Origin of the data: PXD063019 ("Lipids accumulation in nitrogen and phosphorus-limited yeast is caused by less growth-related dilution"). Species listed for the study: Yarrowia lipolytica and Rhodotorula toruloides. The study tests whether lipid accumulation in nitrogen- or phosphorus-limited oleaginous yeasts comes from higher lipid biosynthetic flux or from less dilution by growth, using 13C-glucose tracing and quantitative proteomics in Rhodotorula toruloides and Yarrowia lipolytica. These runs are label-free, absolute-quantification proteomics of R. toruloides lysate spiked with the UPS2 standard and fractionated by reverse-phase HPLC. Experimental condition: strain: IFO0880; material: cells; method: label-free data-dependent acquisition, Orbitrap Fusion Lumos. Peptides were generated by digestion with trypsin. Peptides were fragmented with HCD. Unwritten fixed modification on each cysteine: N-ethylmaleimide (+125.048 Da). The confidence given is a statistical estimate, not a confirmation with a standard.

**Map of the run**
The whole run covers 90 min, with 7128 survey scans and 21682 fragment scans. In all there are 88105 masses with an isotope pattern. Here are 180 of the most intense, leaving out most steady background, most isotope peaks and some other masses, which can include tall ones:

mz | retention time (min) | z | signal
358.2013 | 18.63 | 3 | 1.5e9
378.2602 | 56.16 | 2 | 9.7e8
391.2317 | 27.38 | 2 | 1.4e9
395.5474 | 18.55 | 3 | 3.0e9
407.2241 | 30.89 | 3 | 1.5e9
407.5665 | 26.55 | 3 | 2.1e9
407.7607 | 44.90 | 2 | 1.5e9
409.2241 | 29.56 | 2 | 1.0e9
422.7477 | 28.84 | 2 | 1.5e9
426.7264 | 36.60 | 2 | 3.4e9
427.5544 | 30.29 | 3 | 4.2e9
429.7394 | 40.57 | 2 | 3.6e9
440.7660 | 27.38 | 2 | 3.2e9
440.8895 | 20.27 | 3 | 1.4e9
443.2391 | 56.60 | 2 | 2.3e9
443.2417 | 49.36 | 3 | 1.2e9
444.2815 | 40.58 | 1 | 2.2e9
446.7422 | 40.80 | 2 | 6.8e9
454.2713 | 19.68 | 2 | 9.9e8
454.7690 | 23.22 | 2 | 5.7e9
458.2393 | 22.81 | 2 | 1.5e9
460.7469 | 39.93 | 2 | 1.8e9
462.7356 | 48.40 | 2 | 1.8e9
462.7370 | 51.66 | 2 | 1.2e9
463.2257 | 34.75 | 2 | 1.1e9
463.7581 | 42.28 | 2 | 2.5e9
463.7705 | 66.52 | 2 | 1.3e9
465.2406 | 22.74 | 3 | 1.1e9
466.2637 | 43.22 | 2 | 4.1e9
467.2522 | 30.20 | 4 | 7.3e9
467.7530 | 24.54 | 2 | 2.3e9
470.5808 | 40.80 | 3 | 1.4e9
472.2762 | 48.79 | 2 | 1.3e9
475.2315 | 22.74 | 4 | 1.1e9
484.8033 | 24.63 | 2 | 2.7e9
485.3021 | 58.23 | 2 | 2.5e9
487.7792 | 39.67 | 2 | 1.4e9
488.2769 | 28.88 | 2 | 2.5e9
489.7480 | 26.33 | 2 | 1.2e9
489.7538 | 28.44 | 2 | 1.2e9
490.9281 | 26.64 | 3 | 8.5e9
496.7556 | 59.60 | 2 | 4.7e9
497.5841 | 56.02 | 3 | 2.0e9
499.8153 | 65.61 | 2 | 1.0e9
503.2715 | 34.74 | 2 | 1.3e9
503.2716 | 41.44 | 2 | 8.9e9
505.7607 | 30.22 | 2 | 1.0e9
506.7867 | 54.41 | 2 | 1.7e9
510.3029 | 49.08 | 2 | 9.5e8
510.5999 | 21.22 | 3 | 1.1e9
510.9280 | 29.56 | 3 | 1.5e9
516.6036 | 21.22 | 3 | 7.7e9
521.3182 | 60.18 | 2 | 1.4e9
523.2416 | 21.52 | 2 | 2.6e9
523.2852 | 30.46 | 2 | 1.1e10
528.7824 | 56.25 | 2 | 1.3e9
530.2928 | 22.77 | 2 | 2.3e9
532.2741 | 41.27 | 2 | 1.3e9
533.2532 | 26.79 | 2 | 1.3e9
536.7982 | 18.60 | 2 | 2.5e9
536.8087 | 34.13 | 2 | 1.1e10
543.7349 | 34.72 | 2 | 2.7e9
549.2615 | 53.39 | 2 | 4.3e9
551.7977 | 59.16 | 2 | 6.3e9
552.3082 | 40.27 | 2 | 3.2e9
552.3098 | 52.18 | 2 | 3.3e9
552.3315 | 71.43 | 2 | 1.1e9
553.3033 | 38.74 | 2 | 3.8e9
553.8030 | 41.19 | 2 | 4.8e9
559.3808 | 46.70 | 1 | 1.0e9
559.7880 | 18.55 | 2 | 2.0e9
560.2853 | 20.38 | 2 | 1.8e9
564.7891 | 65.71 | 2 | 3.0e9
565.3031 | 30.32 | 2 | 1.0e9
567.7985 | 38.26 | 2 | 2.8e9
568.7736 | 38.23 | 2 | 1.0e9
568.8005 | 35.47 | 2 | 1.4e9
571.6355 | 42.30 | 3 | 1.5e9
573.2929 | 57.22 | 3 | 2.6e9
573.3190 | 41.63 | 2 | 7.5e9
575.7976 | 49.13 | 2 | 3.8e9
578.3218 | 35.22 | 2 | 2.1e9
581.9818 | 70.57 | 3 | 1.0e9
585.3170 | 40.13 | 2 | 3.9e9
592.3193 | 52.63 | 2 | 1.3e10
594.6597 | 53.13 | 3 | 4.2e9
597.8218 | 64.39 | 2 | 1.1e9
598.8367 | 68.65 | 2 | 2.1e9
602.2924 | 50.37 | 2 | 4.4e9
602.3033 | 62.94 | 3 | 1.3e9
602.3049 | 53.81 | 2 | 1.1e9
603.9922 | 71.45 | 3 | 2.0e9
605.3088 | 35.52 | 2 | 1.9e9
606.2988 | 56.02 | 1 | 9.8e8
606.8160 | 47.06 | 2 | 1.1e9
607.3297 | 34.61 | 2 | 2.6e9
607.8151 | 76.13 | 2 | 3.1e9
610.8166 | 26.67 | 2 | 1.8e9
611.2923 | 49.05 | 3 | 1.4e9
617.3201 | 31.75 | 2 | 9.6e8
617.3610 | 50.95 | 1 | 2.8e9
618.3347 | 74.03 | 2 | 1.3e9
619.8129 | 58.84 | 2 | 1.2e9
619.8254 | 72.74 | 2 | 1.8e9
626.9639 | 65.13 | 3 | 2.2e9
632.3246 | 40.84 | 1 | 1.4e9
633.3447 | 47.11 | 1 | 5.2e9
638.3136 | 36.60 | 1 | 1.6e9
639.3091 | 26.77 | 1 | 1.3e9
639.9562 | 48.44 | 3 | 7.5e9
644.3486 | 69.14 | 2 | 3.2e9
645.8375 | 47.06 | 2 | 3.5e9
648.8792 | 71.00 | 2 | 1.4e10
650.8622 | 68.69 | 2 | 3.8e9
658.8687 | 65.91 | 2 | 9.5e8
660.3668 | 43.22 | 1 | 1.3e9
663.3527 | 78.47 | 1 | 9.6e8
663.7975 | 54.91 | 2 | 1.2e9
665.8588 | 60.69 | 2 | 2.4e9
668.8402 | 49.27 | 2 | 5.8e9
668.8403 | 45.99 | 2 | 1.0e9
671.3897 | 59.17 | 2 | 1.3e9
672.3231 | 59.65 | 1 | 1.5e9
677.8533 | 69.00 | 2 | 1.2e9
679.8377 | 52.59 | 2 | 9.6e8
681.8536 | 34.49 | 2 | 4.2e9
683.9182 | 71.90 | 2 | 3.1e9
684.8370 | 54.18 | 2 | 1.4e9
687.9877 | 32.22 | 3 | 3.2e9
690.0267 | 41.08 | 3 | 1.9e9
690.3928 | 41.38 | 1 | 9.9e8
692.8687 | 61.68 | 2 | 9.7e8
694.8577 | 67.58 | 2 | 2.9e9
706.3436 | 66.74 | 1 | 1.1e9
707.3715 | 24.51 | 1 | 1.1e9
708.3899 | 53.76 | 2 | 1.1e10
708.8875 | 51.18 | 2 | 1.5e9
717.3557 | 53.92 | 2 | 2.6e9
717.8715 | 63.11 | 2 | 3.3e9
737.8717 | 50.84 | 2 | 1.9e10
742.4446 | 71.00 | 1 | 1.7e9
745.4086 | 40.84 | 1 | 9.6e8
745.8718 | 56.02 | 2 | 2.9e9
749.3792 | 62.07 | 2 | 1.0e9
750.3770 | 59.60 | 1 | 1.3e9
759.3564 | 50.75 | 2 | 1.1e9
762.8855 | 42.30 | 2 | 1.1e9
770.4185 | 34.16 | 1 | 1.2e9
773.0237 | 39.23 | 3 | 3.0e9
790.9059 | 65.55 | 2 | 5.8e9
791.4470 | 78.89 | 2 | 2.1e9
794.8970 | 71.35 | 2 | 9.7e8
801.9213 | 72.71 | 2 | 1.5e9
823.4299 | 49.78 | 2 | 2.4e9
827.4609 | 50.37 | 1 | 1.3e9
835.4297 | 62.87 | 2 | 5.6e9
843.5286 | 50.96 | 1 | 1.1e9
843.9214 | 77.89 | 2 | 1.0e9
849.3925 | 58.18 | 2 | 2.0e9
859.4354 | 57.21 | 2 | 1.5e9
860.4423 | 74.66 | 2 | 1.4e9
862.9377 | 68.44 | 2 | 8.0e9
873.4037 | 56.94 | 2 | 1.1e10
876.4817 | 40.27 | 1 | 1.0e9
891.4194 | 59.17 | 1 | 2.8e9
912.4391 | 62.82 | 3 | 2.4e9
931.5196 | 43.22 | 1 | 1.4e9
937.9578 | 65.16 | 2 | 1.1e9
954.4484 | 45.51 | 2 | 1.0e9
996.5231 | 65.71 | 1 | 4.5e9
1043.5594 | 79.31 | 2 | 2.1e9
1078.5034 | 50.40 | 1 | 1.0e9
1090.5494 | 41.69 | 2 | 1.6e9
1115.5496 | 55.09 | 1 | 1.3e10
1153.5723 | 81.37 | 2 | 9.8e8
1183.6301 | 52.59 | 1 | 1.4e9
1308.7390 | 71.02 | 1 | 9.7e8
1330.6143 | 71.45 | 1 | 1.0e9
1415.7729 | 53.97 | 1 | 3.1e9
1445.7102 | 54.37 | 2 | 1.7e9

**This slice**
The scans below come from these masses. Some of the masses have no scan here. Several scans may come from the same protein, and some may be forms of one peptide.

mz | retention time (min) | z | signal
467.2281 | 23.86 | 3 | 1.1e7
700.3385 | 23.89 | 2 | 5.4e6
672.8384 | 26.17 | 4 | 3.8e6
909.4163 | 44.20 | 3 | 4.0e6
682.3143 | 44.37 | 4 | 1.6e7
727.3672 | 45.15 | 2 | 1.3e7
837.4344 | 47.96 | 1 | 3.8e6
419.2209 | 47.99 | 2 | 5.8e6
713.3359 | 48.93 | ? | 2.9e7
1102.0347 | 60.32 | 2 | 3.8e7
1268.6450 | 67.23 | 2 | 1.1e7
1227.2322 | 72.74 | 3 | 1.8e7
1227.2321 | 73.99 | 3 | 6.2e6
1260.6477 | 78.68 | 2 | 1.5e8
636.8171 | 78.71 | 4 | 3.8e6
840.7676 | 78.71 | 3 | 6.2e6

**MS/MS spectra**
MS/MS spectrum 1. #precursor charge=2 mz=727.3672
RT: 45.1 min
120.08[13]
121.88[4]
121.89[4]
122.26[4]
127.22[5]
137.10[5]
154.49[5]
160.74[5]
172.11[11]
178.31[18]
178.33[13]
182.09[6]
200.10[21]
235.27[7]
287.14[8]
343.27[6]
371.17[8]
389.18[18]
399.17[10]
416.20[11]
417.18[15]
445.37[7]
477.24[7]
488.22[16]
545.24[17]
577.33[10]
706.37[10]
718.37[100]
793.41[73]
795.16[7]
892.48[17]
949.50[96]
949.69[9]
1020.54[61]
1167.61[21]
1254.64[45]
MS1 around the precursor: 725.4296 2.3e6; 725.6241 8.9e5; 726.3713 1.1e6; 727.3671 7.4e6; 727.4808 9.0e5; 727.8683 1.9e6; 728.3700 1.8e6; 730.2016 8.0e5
Suggested sequence: QASFAGVSETSTIR - confident, 99%
Peak assignments: 577.33 y5 | 706.37 y6 | 793.41 y7 | 892.48 y8 | 949.50 y9 | 1020.54 y10 | 1167.61 y11 | 1254.64 y12 | 200.10 b2 | 287.14 b3 | 182.09 b2-H2O | 416.20 b4-H2O | 417.18 b4-NH3 | 488.22 b5-NH3 | 545.24 b6-NH3 | 172.11 a2 | 718.37 precursor-H2O^2 | 120.08 immonium F

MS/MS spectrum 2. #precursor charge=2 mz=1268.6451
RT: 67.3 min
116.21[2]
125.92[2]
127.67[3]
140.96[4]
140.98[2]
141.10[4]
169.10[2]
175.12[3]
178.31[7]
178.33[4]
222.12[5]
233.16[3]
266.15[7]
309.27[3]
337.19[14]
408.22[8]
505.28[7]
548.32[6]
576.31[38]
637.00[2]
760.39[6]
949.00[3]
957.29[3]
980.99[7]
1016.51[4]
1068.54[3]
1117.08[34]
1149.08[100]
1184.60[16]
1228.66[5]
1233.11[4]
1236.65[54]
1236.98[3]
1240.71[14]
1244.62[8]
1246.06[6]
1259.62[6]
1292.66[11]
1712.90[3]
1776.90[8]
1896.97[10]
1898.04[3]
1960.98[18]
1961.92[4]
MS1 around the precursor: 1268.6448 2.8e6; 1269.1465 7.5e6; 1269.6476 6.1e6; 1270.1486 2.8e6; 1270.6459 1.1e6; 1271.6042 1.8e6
Suggested sequence: APAPPAAPSPSTAQPQFVESVM[Oxidation]AIR - probable, 90%
Peak assignments: 175.12 y1 | 1292.66 y11 | 1776.90 y16 | 1960.98 y18 | 980.99 y18^2 | 1016.51 y19^2 | 1149.08 y22^2 | 1184.60 y23^2 | 1233.11 y24^2 | 169.10 b2 | 337.19 b4 | 505.28 b6 | 576.31 b7 | 760.39 b9 | 1244.62 b14 | 1228.66 y11-CH4SO | 1712.90 y16-CH4SO | 1896.97 y18-CH4SO | 1117.08 y22-CH4SO^2 | 222.12 b3-H2O | 141.10 a2 | 548.32 a7 | 1236.65 precursor-CH4SO^2 | 1259.62 precursor-H2O^2 | 266.15 internal-PAP

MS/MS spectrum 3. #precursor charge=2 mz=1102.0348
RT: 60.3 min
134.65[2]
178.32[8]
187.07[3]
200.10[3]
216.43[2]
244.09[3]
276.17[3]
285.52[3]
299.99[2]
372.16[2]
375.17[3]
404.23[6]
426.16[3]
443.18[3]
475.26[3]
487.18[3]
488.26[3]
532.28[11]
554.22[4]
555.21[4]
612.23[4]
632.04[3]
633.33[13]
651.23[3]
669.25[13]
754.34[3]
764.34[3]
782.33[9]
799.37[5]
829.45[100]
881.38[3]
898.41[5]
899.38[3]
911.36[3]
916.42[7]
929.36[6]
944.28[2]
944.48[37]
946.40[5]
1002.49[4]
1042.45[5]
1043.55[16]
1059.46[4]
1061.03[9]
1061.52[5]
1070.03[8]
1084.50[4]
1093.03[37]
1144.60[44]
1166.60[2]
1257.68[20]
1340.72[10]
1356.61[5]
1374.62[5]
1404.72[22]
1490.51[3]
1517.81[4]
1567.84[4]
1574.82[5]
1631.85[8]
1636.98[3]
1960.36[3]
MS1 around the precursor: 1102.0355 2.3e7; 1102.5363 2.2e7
Suggested sequence: QAEGGEGGIM[Oxidation]ITVDPVTGAQTR - confident, 99%
Peak assignments: 276.17 y2 | 404.23 y3 | 475.26 y4 | 532.28 y5 | 633.33 y6 | 829.45 y8 | 944.48 y9 | 1043.55 y10 | 1144.60 y11 | 1257.68 y12 | 1404.72 y13 | 1517.81 y14 | 1574.82 y15 | 1631.85 y16 | 1002.49 y20^2 | 200.10 b2 | 799.37 b9 | 946.40 b10 | 1059.46 b11 | 1374.62 b14 | 1340.72 y13-CH4SO | 1567.84 y16-CH4SO | 426.16 b5-NH3 | 554.22 b6-H2O | 555.21 b6-NH3 | 612.23 b7-NH3 | 669.25 b8-NH3 | 782.33 b9-NH3 | 929.36 b10-NH3 | 1042.45 b11-NH3 | 1356.61 b14-H2O | 1070.03 precursor-CH4SO^2 | 1093.03 precursor-H2O^2 | 187.07 internal-EG | 375.17 internal-GGIM[Oxidation]

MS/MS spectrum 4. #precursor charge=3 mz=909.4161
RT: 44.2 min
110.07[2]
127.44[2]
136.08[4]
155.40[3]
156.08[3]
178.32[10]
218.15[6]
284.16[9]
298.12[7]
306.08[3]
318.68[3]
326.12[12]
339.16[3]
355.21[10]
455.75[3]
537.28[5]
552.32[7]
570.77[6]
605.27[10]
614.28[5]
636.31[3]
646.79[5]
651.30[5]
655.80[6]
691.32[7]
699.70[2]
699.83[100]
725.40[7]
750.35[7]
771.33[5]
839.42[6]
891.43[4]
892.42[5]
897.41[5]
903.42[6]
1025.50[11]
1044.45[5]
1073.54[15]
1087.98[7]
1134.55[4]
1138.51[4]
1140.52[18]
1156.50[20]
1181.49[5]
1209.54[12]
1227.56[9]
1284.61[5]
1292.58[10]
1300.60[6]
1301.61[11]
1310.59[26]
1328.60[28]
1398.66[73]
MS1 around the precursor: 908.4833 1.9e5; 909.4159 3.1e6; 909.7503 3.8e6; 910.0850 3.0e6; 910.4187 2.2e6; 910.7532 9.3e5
Suggested sequence: STLIHGTEGEDSTPCYGQQEIHAK - confident, 99%
Peak assignments: 218.15 y2 | 355.21 y3 | 725.40 y6 | 455.75 y8^2 | 1073.54 y9 | 537.28 y9^2 | 1301.61 y10 | 651.30 y10^2 | 1398.66 y11 | 699.83 y11^2 | 750.35 y12^2 | 1087.98 y19^2 | 1156.50 y20^2 | 552.32 b5 | 839.42 b8 | 1025.50 b10 | 1140.52 b11 | 570.77 b11^2 | 1227.56 b12 | 614.28 b12^2 | 1328.60 b13 | 691.32 y11-NH3^2 | 284.16 b3-H2O | 1209.54 b12-H2O | 605.27 b12-H2O^2 | 1310.59 b13-H2O | 655.80 b13-H2O^2 | 1300.60 a13 | 903.42 precursor-H2O^3 | 298.12 internal-PC-CO | 326.12 internal-PC | 110.07 immonium H | 136.08 immonium Y

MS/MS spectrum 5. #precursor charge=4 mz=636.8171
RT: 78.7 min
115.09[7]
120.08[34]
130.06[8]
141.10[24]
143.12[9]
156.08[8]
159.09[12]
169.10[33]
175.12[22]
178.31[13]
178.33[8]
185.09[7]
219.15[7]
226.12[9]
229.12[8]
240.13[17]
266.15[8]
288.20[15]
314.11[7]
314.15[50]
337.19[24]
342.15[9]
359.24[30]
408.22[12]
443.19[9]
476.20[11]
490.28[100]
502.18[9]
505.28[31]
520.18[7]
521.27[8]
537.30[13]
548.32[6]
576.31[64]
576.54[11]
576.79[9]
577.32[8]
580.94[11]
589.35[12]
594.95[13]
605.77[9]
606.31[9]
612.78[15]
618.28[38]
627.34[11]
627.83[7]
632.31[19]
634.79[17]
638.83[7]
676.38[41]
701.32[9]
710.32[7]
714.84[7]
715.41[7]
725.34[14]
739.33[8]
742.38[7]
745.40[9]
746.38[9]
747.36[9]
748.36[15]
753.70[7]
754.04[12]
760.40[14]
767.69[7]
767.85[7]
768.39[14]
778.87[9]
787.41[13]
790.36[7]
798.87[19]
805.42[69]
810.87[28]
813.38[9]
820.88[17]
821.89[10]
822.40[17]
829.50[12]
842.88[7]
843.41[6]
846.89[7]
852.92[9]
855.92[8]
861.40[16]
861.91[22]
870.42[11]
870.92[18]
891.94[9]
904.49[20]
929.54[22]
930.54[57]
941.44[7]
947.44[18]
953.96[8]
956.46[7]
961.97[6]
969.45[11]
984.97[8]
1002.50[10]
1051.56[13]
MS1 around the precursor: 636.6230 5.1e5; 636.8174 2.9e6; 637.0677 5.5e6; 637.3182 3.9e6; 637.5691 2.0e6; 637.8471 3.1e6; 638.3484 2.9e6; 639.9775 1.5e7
Suggested sequence: none found

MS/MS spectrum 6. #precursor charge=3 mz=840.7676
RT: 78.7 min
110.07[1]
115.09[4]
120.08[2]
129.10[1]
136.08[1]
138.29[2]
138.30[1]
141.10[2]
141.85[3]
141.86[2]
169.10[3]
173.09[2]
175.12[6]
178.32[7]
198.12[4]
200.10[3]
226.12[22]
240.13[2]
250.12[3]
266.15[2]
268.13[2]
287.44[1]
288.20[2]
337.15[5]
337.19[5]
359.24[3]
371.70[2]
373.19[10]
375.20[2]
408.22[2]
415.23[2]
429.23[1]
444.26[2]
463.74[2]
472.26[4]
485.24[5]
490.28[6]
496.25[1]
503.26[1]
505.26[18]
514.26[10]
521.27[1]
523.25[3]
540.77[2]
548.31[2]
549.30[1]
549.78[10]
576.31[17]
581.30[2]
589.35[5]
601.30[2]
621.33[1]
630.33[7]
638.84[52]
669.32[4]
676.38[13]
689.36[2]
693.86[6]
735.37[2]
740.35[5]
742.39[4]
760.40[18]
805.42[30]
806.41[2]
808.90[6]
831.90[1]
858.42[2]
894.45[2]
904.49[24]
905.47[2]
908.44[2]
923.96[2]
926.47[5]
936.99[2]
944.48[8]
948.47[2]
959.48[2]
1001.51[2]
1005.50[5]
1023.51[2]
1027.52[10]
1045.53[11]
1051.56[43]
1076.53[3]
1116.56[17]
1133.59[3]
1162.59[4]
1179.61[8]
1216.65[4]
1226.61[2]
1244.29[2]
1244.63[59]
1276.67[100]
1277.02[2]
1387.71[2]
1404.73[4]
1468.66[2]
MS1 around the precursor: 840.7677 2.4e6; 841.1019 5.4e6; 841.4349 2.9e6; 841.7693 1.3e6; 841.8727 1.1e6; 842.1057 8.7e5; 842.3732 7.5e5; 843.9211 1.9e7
Against scan 2, the neutral mass is about 15.99 Da lighter. The peaks in common include scan 2's b2, b4, b7, b9, b14 and y1. Shifted by that mass: that scan's y11 to 1276.67.
Suggested sequence: APAPPAAPSPSTAQPQFVESVMAIR - confident, 98%
Peak assignments: 175.12 y1 | 288.20 y2 | 359.24 y3 | 490.28 y4 | 589.35 y5 | 676.38 y6 | 805.42 y7 | 904.49 y8 | 1051.56 y9 | 1179.61 y10 | 1276.67 y11 | 638.84 y11^2 | 1404.73 y12 | 169.10 b2 | 240.13 b3 | 337.19 b4 | 576.31 b7 | 760.40 b9 | 944.48 b11 | 1045.53 b12 | 1116.56 b13 | 1244.63 b14 | 1162.59 y10-NH3 | 581.30 y10-H2O^2 | 630.33 y11-NH3^2 | 1387.71 y12-NH3 | 693.86 y12-H2O^2 | 742.39 b9-H2O | 926.47 b11-H2O | 1027.52 b12-H2O | 1226.61 b14-H2O | 141.10 a2 | 173.09 internal-TA | 198.12 internal-QP-CO | 200.10 internal-AQ | 226.12 internal-QP | 266.15 internal-PAP | 373.19 internal-PQF | 375.20 internal-QFV | 472.26 internal-PQFV | 485.24 internal-PSTAQ | 601.30 internal-PQFVE | 120.08 immonium F

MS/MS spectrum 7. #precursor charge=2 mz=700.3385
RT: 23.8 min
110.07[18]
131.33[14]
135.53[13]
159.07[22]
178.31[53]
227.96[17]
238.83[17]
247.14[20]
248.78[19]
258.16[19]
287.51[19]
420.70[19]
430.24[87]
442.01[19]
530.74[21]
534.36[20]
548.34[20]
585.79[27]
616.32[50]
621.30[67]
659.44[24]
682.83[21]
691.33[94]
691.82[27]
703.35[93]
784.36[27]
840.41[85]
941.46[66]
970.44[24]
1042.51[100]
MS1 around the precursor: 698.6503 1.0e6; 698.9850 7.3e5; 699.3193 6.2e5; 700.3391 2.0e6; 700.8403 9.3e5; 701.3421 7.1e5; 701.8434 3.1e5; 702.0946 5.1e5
Suggested sequence: SAAQTTHSWPTGR - confident, 99%
Peak assignments: 430.24 y4 | 616.32 y5 | 703.35 y6 | 840.41 y7 | 941.46 y8 | 1042.51 y9 | 585.79 y10^2 | 621.30 y11^2 | 159.07 b2 | 784.36 b8 | 970.44 b9 | 691.33 precursor-H2O^2 | 691.82 precursor-NH3^2 | 110.07 immonium H

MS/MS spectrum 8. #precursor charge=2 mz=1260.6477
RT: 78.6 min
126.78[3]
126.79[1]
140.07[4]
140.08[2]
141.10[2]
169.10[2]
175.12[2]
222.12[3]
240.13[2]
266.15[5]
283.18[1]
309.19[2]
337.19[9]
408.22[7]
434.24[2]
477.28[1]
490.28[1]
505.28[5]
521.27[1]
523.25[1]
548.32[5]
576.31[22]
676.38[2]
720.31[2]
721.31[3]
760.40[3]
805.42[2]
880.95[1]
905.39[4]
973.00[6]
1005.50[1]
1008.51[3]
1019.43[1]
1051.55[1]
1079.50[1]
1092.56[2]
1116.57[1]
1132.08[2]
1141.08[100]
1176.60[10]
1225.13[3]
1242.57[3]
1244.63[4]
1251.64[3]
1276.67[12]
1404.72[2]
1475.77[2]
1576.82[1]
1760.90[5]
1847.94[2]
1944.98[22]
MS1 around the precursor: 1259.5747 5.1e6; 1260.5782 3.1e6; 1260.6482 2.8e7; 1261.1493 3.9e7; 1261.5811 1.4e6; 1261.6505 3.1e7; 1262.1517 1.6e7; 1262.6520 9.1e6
The same neutral mass as scan 6, at another charge and at about the same time. Recurring here: scan 6's b14, y1, y4, y6, y7, y9, y11 and y12.
Suggested sequence: APAPPAAPSPSTAQPQFVESVMAIR - confident, 99%
Peak assignments: 175.12 y1 | 490.28 y4 | 676.38 y6 | 805.42 y7 | 1051.55 y9 | 1276.67 y11 | 1404.72 y12 | 1475.77 y13 | 1576.82 y14 | 1760.90 y16 | 880.95 y16^2 | 1847.94 y17 | 1944.98 y18 | 973.00 y18^2 | 1008.51 y19^2 | 1092.56 y21^2 | 1141.08 y22^2 | 1176.60 y23^2 | 1225.13 y24^2 | 169.10 b2 | 240.13 b3 | 337.19 b4 | 434.24 b5 | 505.28 b6 | 576.31 b7 | 760.40 b9 | 1116.57 b13 | 1244.63 b14 | 1132.08 y22-H2O^2 | 222.12 b3-H2O | 141.10 a2 | 309.19 a4 | 477.28 a6 | 548.32 a7 | 1251.64 precursor-H2O^2 | 266.15 internal-PAP | 521.27 internal-PPAAPS

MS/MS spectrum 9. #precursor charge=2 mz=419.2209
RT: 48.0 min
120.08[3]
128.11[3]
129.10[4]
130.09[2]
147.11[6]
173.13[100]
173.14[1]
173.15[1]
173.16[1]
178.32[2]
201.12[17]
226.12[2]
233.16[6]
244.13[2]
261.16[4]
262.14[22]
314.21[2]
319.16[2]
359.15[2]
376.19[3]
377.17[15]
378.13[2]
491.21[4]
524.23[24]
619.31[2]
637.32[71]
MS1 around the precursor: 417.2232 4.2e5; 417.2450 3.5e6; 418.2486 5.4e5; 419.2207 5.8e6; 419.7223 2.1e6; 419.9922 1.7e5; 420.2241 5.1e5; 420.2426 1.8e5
Suggested sequence: SILFDDK - confident, 99%
Peak assignments: 147.11 y1 | 262.14 y2 | 377.17 y3 | 524.23 y4 | 637.32 y5 | 319.16 y5^2 | 201.12 b2 | 314.21 b3 | 129.10 y1-H2O | 130.09 y1-NH3 | 244.13 y2-H2O | 359.15 y3-H2O | 619.31 y5-H2O | 173.13 a2 | 233.16 internal-LF-CO | 261.16 internal-LF | 376.19 internal-LFD | 378.13 internal-FDD | 491.21 internal-LFDD | 120.08 immonium F

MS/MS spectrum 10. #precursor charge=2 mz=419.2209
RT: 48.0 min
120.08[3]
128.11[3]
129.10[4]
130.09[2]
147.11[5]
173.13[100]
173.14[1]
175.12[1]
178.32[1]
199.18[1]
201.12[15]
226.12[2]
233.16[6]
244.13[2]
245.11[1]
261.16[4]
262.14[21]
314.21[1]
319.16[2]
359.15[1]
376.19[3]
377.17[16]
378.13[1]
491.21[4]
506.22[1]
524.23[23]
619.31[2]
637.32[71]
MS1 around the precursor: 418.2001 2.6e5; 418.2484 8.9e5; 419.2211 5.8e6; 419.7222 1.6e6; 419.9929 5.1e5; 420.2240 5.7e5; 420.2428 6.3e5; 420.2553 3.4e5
Same precursor as scan 9 and at about the same time. The peaks in common include scan 9's b2, b3, y1, y2, y3, y4, y5 and y5^2.
Suggested sequence: SILFDDK - confident, 99%
Peak assignments: 147.11 y1 | 262.14 y2 | 377.17 y3 | 524.23 y4 | 637.32 y5 | 319.16 y5^2 | 201.12 b2 | 314.21 b3 | 129.10 y1-H2O | 130.09 y1-NH3 | 244.13 y2-H2O | 245.11 y2-NH3 | 359.15 y3-H2O | 506.22 y4-H2O | 619.31 y5-H2O | 173.13 a2 | 233.16 internal-LF-CO | 261.16 internal-LF | 376.19 internal-LFD | 378.13 internal-FDD | 491.21 internal-LFDD | 120.08 immonium F

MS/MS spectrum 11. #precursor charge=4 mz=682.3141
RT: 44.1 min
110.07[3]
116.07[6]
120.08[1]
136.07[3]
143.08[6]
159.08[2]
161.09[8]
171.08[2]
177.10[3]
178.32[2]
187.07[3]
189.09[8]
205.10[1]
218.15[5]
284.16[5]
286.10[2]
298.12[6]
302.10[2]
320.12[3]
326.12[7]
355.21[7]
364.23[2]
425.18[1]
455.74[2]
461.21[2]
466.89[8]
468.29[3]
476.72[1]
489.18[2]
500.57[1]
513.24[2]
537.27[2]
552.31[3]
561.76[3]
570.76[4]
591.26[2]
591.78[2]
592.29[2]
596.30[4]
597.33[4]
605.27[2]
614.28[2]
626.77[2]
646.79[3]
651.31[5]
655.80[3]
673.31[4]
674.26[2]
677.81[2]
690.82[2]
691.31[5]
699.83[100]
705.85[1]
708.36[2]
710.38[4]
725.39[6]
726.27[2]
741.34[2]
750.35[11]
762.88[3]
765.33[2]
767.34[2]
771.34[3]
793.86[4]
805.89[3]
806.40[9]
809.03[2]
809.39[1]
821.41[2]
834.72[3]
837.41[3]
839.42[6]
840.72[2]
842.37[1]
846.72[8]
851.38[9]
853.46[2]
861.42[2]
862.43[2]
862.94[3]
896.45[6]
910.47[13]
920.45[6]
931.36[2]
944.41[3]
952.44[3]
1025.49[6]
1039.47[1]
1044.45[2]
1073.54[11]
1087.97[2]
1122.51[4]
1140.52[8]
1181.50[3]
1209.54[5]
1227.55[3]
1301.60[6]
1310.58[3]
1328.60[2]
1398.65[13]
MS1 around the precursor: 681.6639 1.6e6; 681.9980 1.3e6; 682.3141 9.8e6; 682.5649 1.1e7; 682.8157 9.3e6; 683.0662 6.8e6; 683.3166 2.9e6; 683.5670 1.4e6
The same neutral mass as scan 4, at another charge and at about the same time. Recurring here: that scan's y8^2, y9, y9^2, y10, y11, y11^2, y12^2 and y19^2.
Suggested sequence: STLIHGTEGEDSTPCYGQQEIHAK - confident, 99%
Peak assignments: 218.15 y2 | 355.21 y3 | 468.29 y4 | 597.33 y5 | 725.39 y6 | 853.46 y7 | 910.47 y8 | 455.74 y8^2 | 1073.54 y9 | 537.27 y9^2 | 1301.60 y10 | 1398.65 y11 | 699.83 y11^2 | 466.89 y11^3 | 750.35 y12^2 | 500.57 y12^3 | 793.86 y13^2 | 851.38 y14^2 | 944.41 y16^2 | 1087.97 y19^2 | 771.34 y20^3 | 809.03 y21^3 | 846.72 y22^3 | 189.09 b2 | 552.31 b5 | 710.38 b7 | 839.42 b8 | 896.45 b9 | 1025.49 b10 | 513.24 b10^2 | 1140.52 b11 | 570.76 b11^2 | 1227.55 b12 | 614.28 b12^2 | 1328.60 b13 | 708.36 y6-NH3 | 690.82 y11-H2O^2 | 691.31 y11-NH3^2 | 741.34 y12-H2O^2 | 842.37 y14-H2O^2 | 171.08 b2-H2O | 284.16 b3-H2O | 821.41 b8-H2O | 1122.51 b11-H2O | 561.76 b11-H2O^2 | 1209.54 b12-H2O | 605.27 b12-H2O^2 | 1310.58 b13-H2O | 655.80 b13-H2O^2 | 161.09 a2 | 677.81 precursor-H2O^4 | 159.08 internal-GT | 187.07 internal-EG | 298.12 internal-PC-CO | 302.10 internal-GED | 326.12 internal-PC | 364.23 internal-LIH | 425.18 internal-HGTE | 489.18 internal-PCY | 674.26 internal-PCYGQ | 110.07 immonium H | 136.07 immonium Y

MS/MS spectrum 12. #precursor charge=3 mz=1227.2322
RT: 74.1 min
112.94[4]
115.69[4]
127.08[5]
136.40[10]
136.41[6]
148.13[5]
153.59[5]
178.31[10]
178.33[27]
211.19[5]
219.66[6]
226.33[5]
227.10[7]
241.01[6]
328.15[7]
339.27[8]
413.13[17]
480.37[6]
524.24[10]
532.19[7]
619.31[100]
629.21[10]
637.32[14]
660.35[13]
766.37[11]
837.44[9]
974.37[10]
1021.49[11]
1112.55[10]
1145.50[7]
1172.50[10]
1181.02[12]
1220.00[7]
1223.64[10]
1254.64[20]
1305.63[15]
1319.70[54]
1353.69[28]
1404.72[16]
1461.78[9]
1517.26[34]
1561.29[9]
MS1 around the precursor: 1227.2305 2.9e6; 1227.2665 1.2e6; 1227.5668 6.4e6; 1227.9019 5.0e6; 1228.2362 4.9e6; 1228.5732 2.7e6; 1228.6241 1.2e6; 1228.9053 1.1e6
Suggested sequence: EEGDESPETPTPAVQHEAAQDAAPASVQSILFDDK - probable, 90%
Peak assignments: 524.24 y4 | 637.32 y5 | 837.44 y7 | 1319.70 y12 | 660.35 y12^2 | 1461.78 y14 | 1254.64 y24^2 | 1353.69 y26^2 | 1517.26 y29^2 | 974.37 b9 | 1145.50 b22^2 | 1181.02 b23^2 | 619.31 y5-H2O | 1112.55 y21-NH3^2 | 413.13 b4-H2O | 629.21 b6-H2O | 1172.50 b23-NH3^2 | 328.15 internal-PET

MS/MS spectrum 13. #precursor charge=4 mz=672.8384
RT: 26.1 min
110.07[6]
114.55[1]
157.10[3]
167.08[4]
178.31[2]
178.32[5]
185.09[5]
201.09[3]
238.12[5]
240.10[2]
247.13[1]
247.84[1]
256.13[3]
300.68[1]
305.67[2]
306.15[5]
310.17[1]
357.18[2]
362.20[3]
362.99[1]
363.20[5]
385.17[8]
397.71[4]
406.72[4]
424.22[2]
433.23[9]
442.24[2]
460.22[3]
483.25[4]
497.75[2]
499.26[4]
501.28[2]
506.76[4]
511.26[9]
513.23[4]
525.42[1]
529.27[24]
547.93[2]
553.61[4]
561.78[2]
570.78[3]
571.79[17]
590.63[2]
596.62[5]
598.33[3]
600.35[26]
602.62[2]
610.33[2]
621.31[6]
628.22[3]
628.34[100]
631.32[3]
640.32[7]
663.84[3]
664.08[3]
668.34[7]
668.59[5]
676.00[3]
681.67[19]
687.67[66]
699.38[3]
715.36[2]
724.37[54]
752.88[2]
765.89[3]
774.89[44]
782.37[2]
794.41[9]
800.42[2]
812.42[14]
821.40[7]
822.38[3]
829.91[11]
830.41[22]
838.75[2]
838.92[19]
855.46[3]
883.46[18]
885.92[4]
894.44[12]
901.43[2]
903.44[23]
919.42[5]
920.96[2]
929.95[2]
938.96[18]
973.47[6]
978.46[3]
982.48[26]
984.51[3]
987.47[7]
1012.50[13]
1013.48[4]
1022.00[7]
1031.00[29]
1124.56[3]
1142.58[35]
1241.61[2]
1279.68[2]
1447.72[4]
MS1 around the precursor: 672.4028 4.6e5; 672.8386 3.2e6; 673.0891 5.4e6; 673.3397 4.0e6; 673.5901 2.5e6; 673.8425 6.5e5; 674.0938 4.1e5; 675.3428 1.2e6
Suggested sequence: RPSTSVPSAEQTPAHPGSTTSLHGSAK - confident, 99%
Peak assignments: 362.20 y4 | 499.26 y5 | 699.38 y7 | 800.42 y8 | 1142.58 y12 | 571.79 y12^2 | 640.32 y13^2 | 1447.72 y15 | 724.37 y15^2 | 483.25 y15^3 | 774.89 y16^2 | 838.92 y17^2 | 903.44 y18^2 | 602.62 y18^3 | 938.96 y19^2 | 982.48 y20^2 | 1031.00 y21^2 | 687.67 y21^3 | 442.24 b4 | 529.27 b5 | 628.34 b6 | 363.20 b7^2 | 812.42 b8 | 406.72 b8^2 | 883.46 b9 | 1012.50 b10 | 506.76 b10^2 | 570.78 b11^2 | 1241.61 b12 | 621.31 b12^2 | 894.44 b18^2 | 596.62 b18^3 | 631.32 y13-H2O^2 | 715.36 y15-H2O^2 | 765.89 y16-H2O^2 | 829.91 y17-H2O^2 | 830.41 y17-NH3^2 | 929.95 y19-H2O^2 | 973.47 y20-H2O^2 | 1022.00 y21-H2O^2 | 511.26 b5-H2O | 610.33 b6-H2O | 305.67 b6-H2O^2 | 794.41 b8-H2O | 397.71 b8-H2O^2 | 433.23 b9-H2O^2 | 497.75 b10-H2O^2 | 561.78 b11-H2O^2 | 885.92 b18-NH3^2 | 600.35 a6 | 855.46 a9 | 984.51 a10 | 668.34 precursor-H2O^4 | 668.59 precursor-NH3^4 | 157.10 internal-PS-CO | 167.08 internal-PS-H2O | 185.09 internal-PS | 201.09 internal-AE | 238.12 internal-PSA-H2O | 256.13 internal-PSA | 306.15 internal-PAH | 385.17 internal-PSAE | 513.23 internal-PSAEQ | 110.07 immonium H

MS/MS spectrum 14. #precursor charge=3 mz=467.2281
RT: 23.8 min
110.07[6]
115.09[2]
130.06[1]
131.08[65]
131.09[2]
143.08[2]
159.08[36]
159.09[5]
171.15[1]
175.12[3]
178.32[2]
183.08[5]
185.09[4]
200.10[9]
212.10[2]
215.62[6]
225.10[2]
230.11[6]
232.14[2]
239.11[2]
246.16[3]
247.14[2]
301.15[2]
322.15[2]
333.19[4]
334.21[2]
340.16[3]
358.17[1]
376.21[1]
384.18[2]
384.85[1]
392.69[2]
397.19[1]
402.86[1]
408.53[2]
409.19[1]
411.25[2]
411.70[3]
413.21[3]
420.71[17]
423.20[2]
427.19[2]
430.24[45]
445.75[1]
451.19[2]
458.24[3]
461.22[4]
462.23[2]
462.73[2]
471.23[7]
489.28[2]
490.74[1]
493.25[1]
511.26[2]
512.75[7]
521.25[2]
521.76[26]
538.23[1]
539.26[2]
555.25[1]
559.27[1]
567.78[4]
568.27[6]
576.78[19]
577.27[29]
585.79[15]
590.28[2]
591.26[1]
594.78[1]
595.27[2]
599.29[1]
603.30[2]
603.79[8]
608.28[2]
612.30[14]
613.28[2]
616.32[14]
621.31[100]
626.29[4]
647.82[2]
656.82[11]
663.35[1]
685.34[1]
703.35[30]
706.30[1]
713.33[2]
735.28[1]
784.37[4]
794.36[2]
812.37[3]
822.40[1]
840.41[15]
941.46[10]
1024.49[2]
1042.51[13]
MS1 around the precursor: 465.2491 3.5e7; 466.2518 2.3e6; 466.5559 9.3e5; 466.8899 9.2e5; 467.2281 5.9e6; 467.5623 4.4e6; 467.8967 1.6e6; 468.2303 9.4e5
The same neutral mass as scan 7, at another charge and at about the same time. The peaks in common include that scan's y4, y5, y6, y7, y8, y9, y10^2 and y11^2.
Suggested sequence: SAAQTTHSWPTGR - confident, 99%
Peak assignments: 175.12 y1 | 232.14 y2 | 333.19 y3 | 430.24 y4 | 215.62 y4^2 | 616.32 y5 | 703.35 y6 | 840.41 y7 | 420.71 y7^2 | 941.46 y8 | 471.23 y8^2 | 1042.51 y9 | 521.76 y9^2 | 585.79 y10^2 | 621.31 y11^2 | 656.82 y12^2 | 159.08 b2 | 230.11 b3 | 358.17 b4 | 613.28 b12^2 | 413.21 y4-NH3 | 599.29 y5-NH3 | 685.34 y6-H2O | 822.40 y7-H2O | 411.70 y7-H2O^2 | 462.23 y8-H2O^2 | 1024.49 y9-H2O | 512.75 y9-H2O^2 | 576.78 y10-H2O^2 | 577.27 y10-NH3^2 | 612.30 y11-H2O^2 | 647.82 y12-H2O^2 | 212.10 b3-H2O | 340.16 b4-H2O | 131.08 a2 | 461.22 precursor-H2O^3 | 115.09 internal-AA-CO | 143.08 internal-AA | 200.10 internal-AQ | 225.10 internal-HS | 239.11 internal-TH | 301.15 internal-AQT | 427.19 internal-TTHS | 110.07 immonium H | 159.09 immonium W

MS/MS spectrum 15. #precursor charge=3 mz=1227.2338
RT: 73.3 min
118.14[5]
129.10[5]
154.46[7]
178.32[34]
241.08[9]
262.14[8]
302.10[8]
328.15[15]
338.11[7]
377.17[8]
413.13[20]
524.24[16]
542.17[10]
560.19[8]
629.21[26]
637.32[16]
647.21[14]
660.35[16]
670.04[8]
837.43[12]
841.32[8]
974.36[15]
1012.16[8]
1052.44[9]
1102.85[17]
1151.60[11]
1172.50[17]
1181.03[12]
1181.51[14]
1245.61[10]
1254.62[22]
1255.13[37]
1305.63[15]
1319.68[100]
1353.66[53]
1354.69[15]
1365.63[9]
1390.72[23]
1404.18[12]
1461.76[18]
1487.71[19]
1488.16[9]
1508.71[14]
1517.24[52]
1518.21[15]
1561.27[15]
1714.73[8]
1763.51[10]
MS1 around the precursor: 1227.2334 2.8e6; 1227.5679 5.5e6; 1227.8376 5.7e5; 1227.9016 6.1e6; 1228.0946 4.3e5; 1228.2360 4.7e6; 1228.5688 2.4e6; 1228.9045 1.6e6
The same precursor as scan 12. The peaks in common include that scan's y5, y7, y12, y12^2, y14, y24^2, y26^2 and y29^2.
Suggested sequence: EEGDESPETPTPAVQHEAAQDAAPASVQSILFDDK - probable, 90%
Peak assignments: 262.14 y2 | 377.17 y3 | 524.24 y4 | 637.32 y5 | 837.43 y7 | 1151.60 y10 | 1319.68 y12 | 660.35 y12^2 | 1390.72 y13 | 1461.76 y14 | 1254.62 y24^2 | 1353.66 y26^2 | 1404.18 y27^2 | 1517.24 y29^2 | 560.19 b5 | 647.21 b6 | 974.36 b9 | 1052.44 b20^2 | 1181.03 b23^2 | 129.10 y1-H2O | 1245.61 y24-H2O^2 | 1508.71 y29-NH3^2 | 241.08 b2-H2O | 413.13 b4-H2O | 542.17 b5-H2O | 629.21 b6-H2O | 1172.50 b23-NH3^2 | 302.10 internal-EGD | 328.15 internal-PET | 1255.13 y24^2 M+1

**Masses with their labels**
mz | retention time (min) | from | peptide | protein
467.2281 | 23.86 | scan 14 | SAAQTTHSWPTGR | Mei4-dependent protein 6 (A0A2T0AF33)
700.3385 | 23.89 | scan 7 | SAAQTTHSWPTGR | Mei4-dependent protein 6 (A0A2T0AF33)
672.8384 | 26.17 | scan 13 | RPSTSVPSAEQTPAHPGSTTSLHGSAK | Mei4-dependent protein 6 (A0A2T0AF33)
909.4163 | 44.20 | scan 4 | STLIHGTEGEDSTPCYGQQEIHAK | BY PROTMAP: gi|472583233|gb|EMS20876.1| RAN protein binding protein [Rhodosporidium toruloides NP11] gi|647402642|emb|CDR48855.1| RHTO0S21e00298g1_1 [Rhodosporidium toruloides] (A0A0K3CNZ3)
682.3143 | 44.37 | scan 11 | STLIHGTEGEDSTPCYGQQEIHAK | BY PROTMAP: gi|472583233|gb|EMS20876.1| RAN protein binding protein [Rhodosporidium toruloides NP11] gi|647402642|emb|CDR48855.1| RHTO0S21e00298g1_1 [Rhodosporidium toruloides] (A0A0K3CNZ3)
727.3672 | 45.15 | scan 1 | QASFAGVSETSTIR | Receptor-activated Ca2+-permeable cation channel (A0A2T0A3N5)
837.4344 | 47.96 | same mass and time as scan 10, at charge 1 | SILFDDK | BY PROTMAP: gi|472583233|gb|EMS20876.1| RAN protein binding protein [Rhodosporidium toruloides NP11] gi|647402642|emb|CDR48855.1| RHTO0S21e00298g1_1 [Rhodosporidium toruloides] (A0A0K3CNZ3)
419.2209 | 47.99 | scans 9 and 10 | SILFDDK | BY PROTMAP: gi|472583233|gb|EMS20876.1| RAN protein binding protein [Rhodosporidium toruloides NP11] gi|647402642|emb|CDR48855.1| RHTO0S21e00298g1_1 [Rhodosporidium toruloides] (A0A0K3CNZ3)
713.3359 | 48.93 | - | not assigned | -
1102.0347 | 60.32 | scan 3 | QAEGGEGGIM[Oxidation]ITVDPVTGAQTR | BY PROTMAP: gi|472583233|gb|EMS20876.1| RAN protein binding protein [Rhodosporidium toruloides NP11] gi|647402642|emb|CDR48855.1| RHTO0S21e00298g1_1 [Rhodosporidium toruloides] (A0A0K3CNZ3)
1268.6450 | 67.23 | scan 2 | APAPPAAPSPSTAQPQFVESVM[Oxidation]AIR | BY PROTMAP: gi|472583233|gb|EMS20876.1| RAN protein binding protein [Rhodosporidium toruloides NP11] gi|647402642|emb|CDR48855.1| RHTO0S21e00298g1_1 [Rhodosporidium toruloides] (A0A0K3CNZ3)
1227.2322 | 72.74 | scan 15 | EEGDESPETPTPAVQHEAAQDAAPASVQSILFDDK | BY PROTMAP: gi|472583233|gb|EMS20876.1| RAN protein binding protein [Rhodosporidium toruloides NP11] gi|647402642|emb|CDR48855.1| RHTO0S21e00298g1_1 [Rhodosporidium toruloides] (A0A0K3CNZ3)
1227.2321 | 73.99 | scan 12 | EEGDESPETPTPAVQHEAAQDAAPASVQSILFDDK | BY PROTMAP: gi|472583233|gb|EMS20876.1| RAN protein binding protein [Rhodosporidium toruloides NP11] gi|647402642|emb|CDR48855.1| RHTO0S21e00298g1_1 [Rhodosporidium toruloides] (A0A0K3CNZ3)
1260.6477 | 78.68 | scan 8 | APAPPAAPSPSTAQPQFVESVMAIR | BY PROTMAP: gi|472583233|gb|EMS20876.1| RAN protein binding protein [Rhodosporidium toruloides NP11] gi|647402642|emb|CDR48855.1| RHTO0S21e00298g1_1 [Rhodosporidium toruloides] (A0A0K3CNZ3)
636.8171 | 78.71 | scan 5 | not assigned | -
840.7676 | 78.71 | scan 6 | APAPPAAPSPSTAQPQFVESVMAIR | BY PROTMAP: gi|472583233|gb|EMS20876.1| RAN protein binding protein [Rhodosporidium toruloides NP11] gi|647402642|emb|CDR48855.1| RHTO0S21e00298g1_1 [Rhodosporidium toruloides] (A0A0K3CNZ3)

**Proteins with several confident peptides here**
- Scans 2, 3, 4, 6, 8, 9, 10, 11, 12 and 15: 5 peptides of BY PROTMAP: gi|472583233|gb|EMS20876.1| RAN protein binding protein [Rhodosporidium toruloides NP11] gi|647402642|emb|CDR48855.1| RHTO0S21e00298g1_1 [Rhodosporidium toruloides] (FGENESH: predicted gene_9.103, A0A0K3CNZ3). These scans cover residues 46-69, 138-172, 350-374 and 435-456 of its 509 residues.
- Scans 7, 13 and 14: 2 peptides of Mei4-dependent protein 6 (AAT19DRAFT_12021, A0A2T0AF33). These scans cover residues 317-329 and 434-460 of its 1004 residues.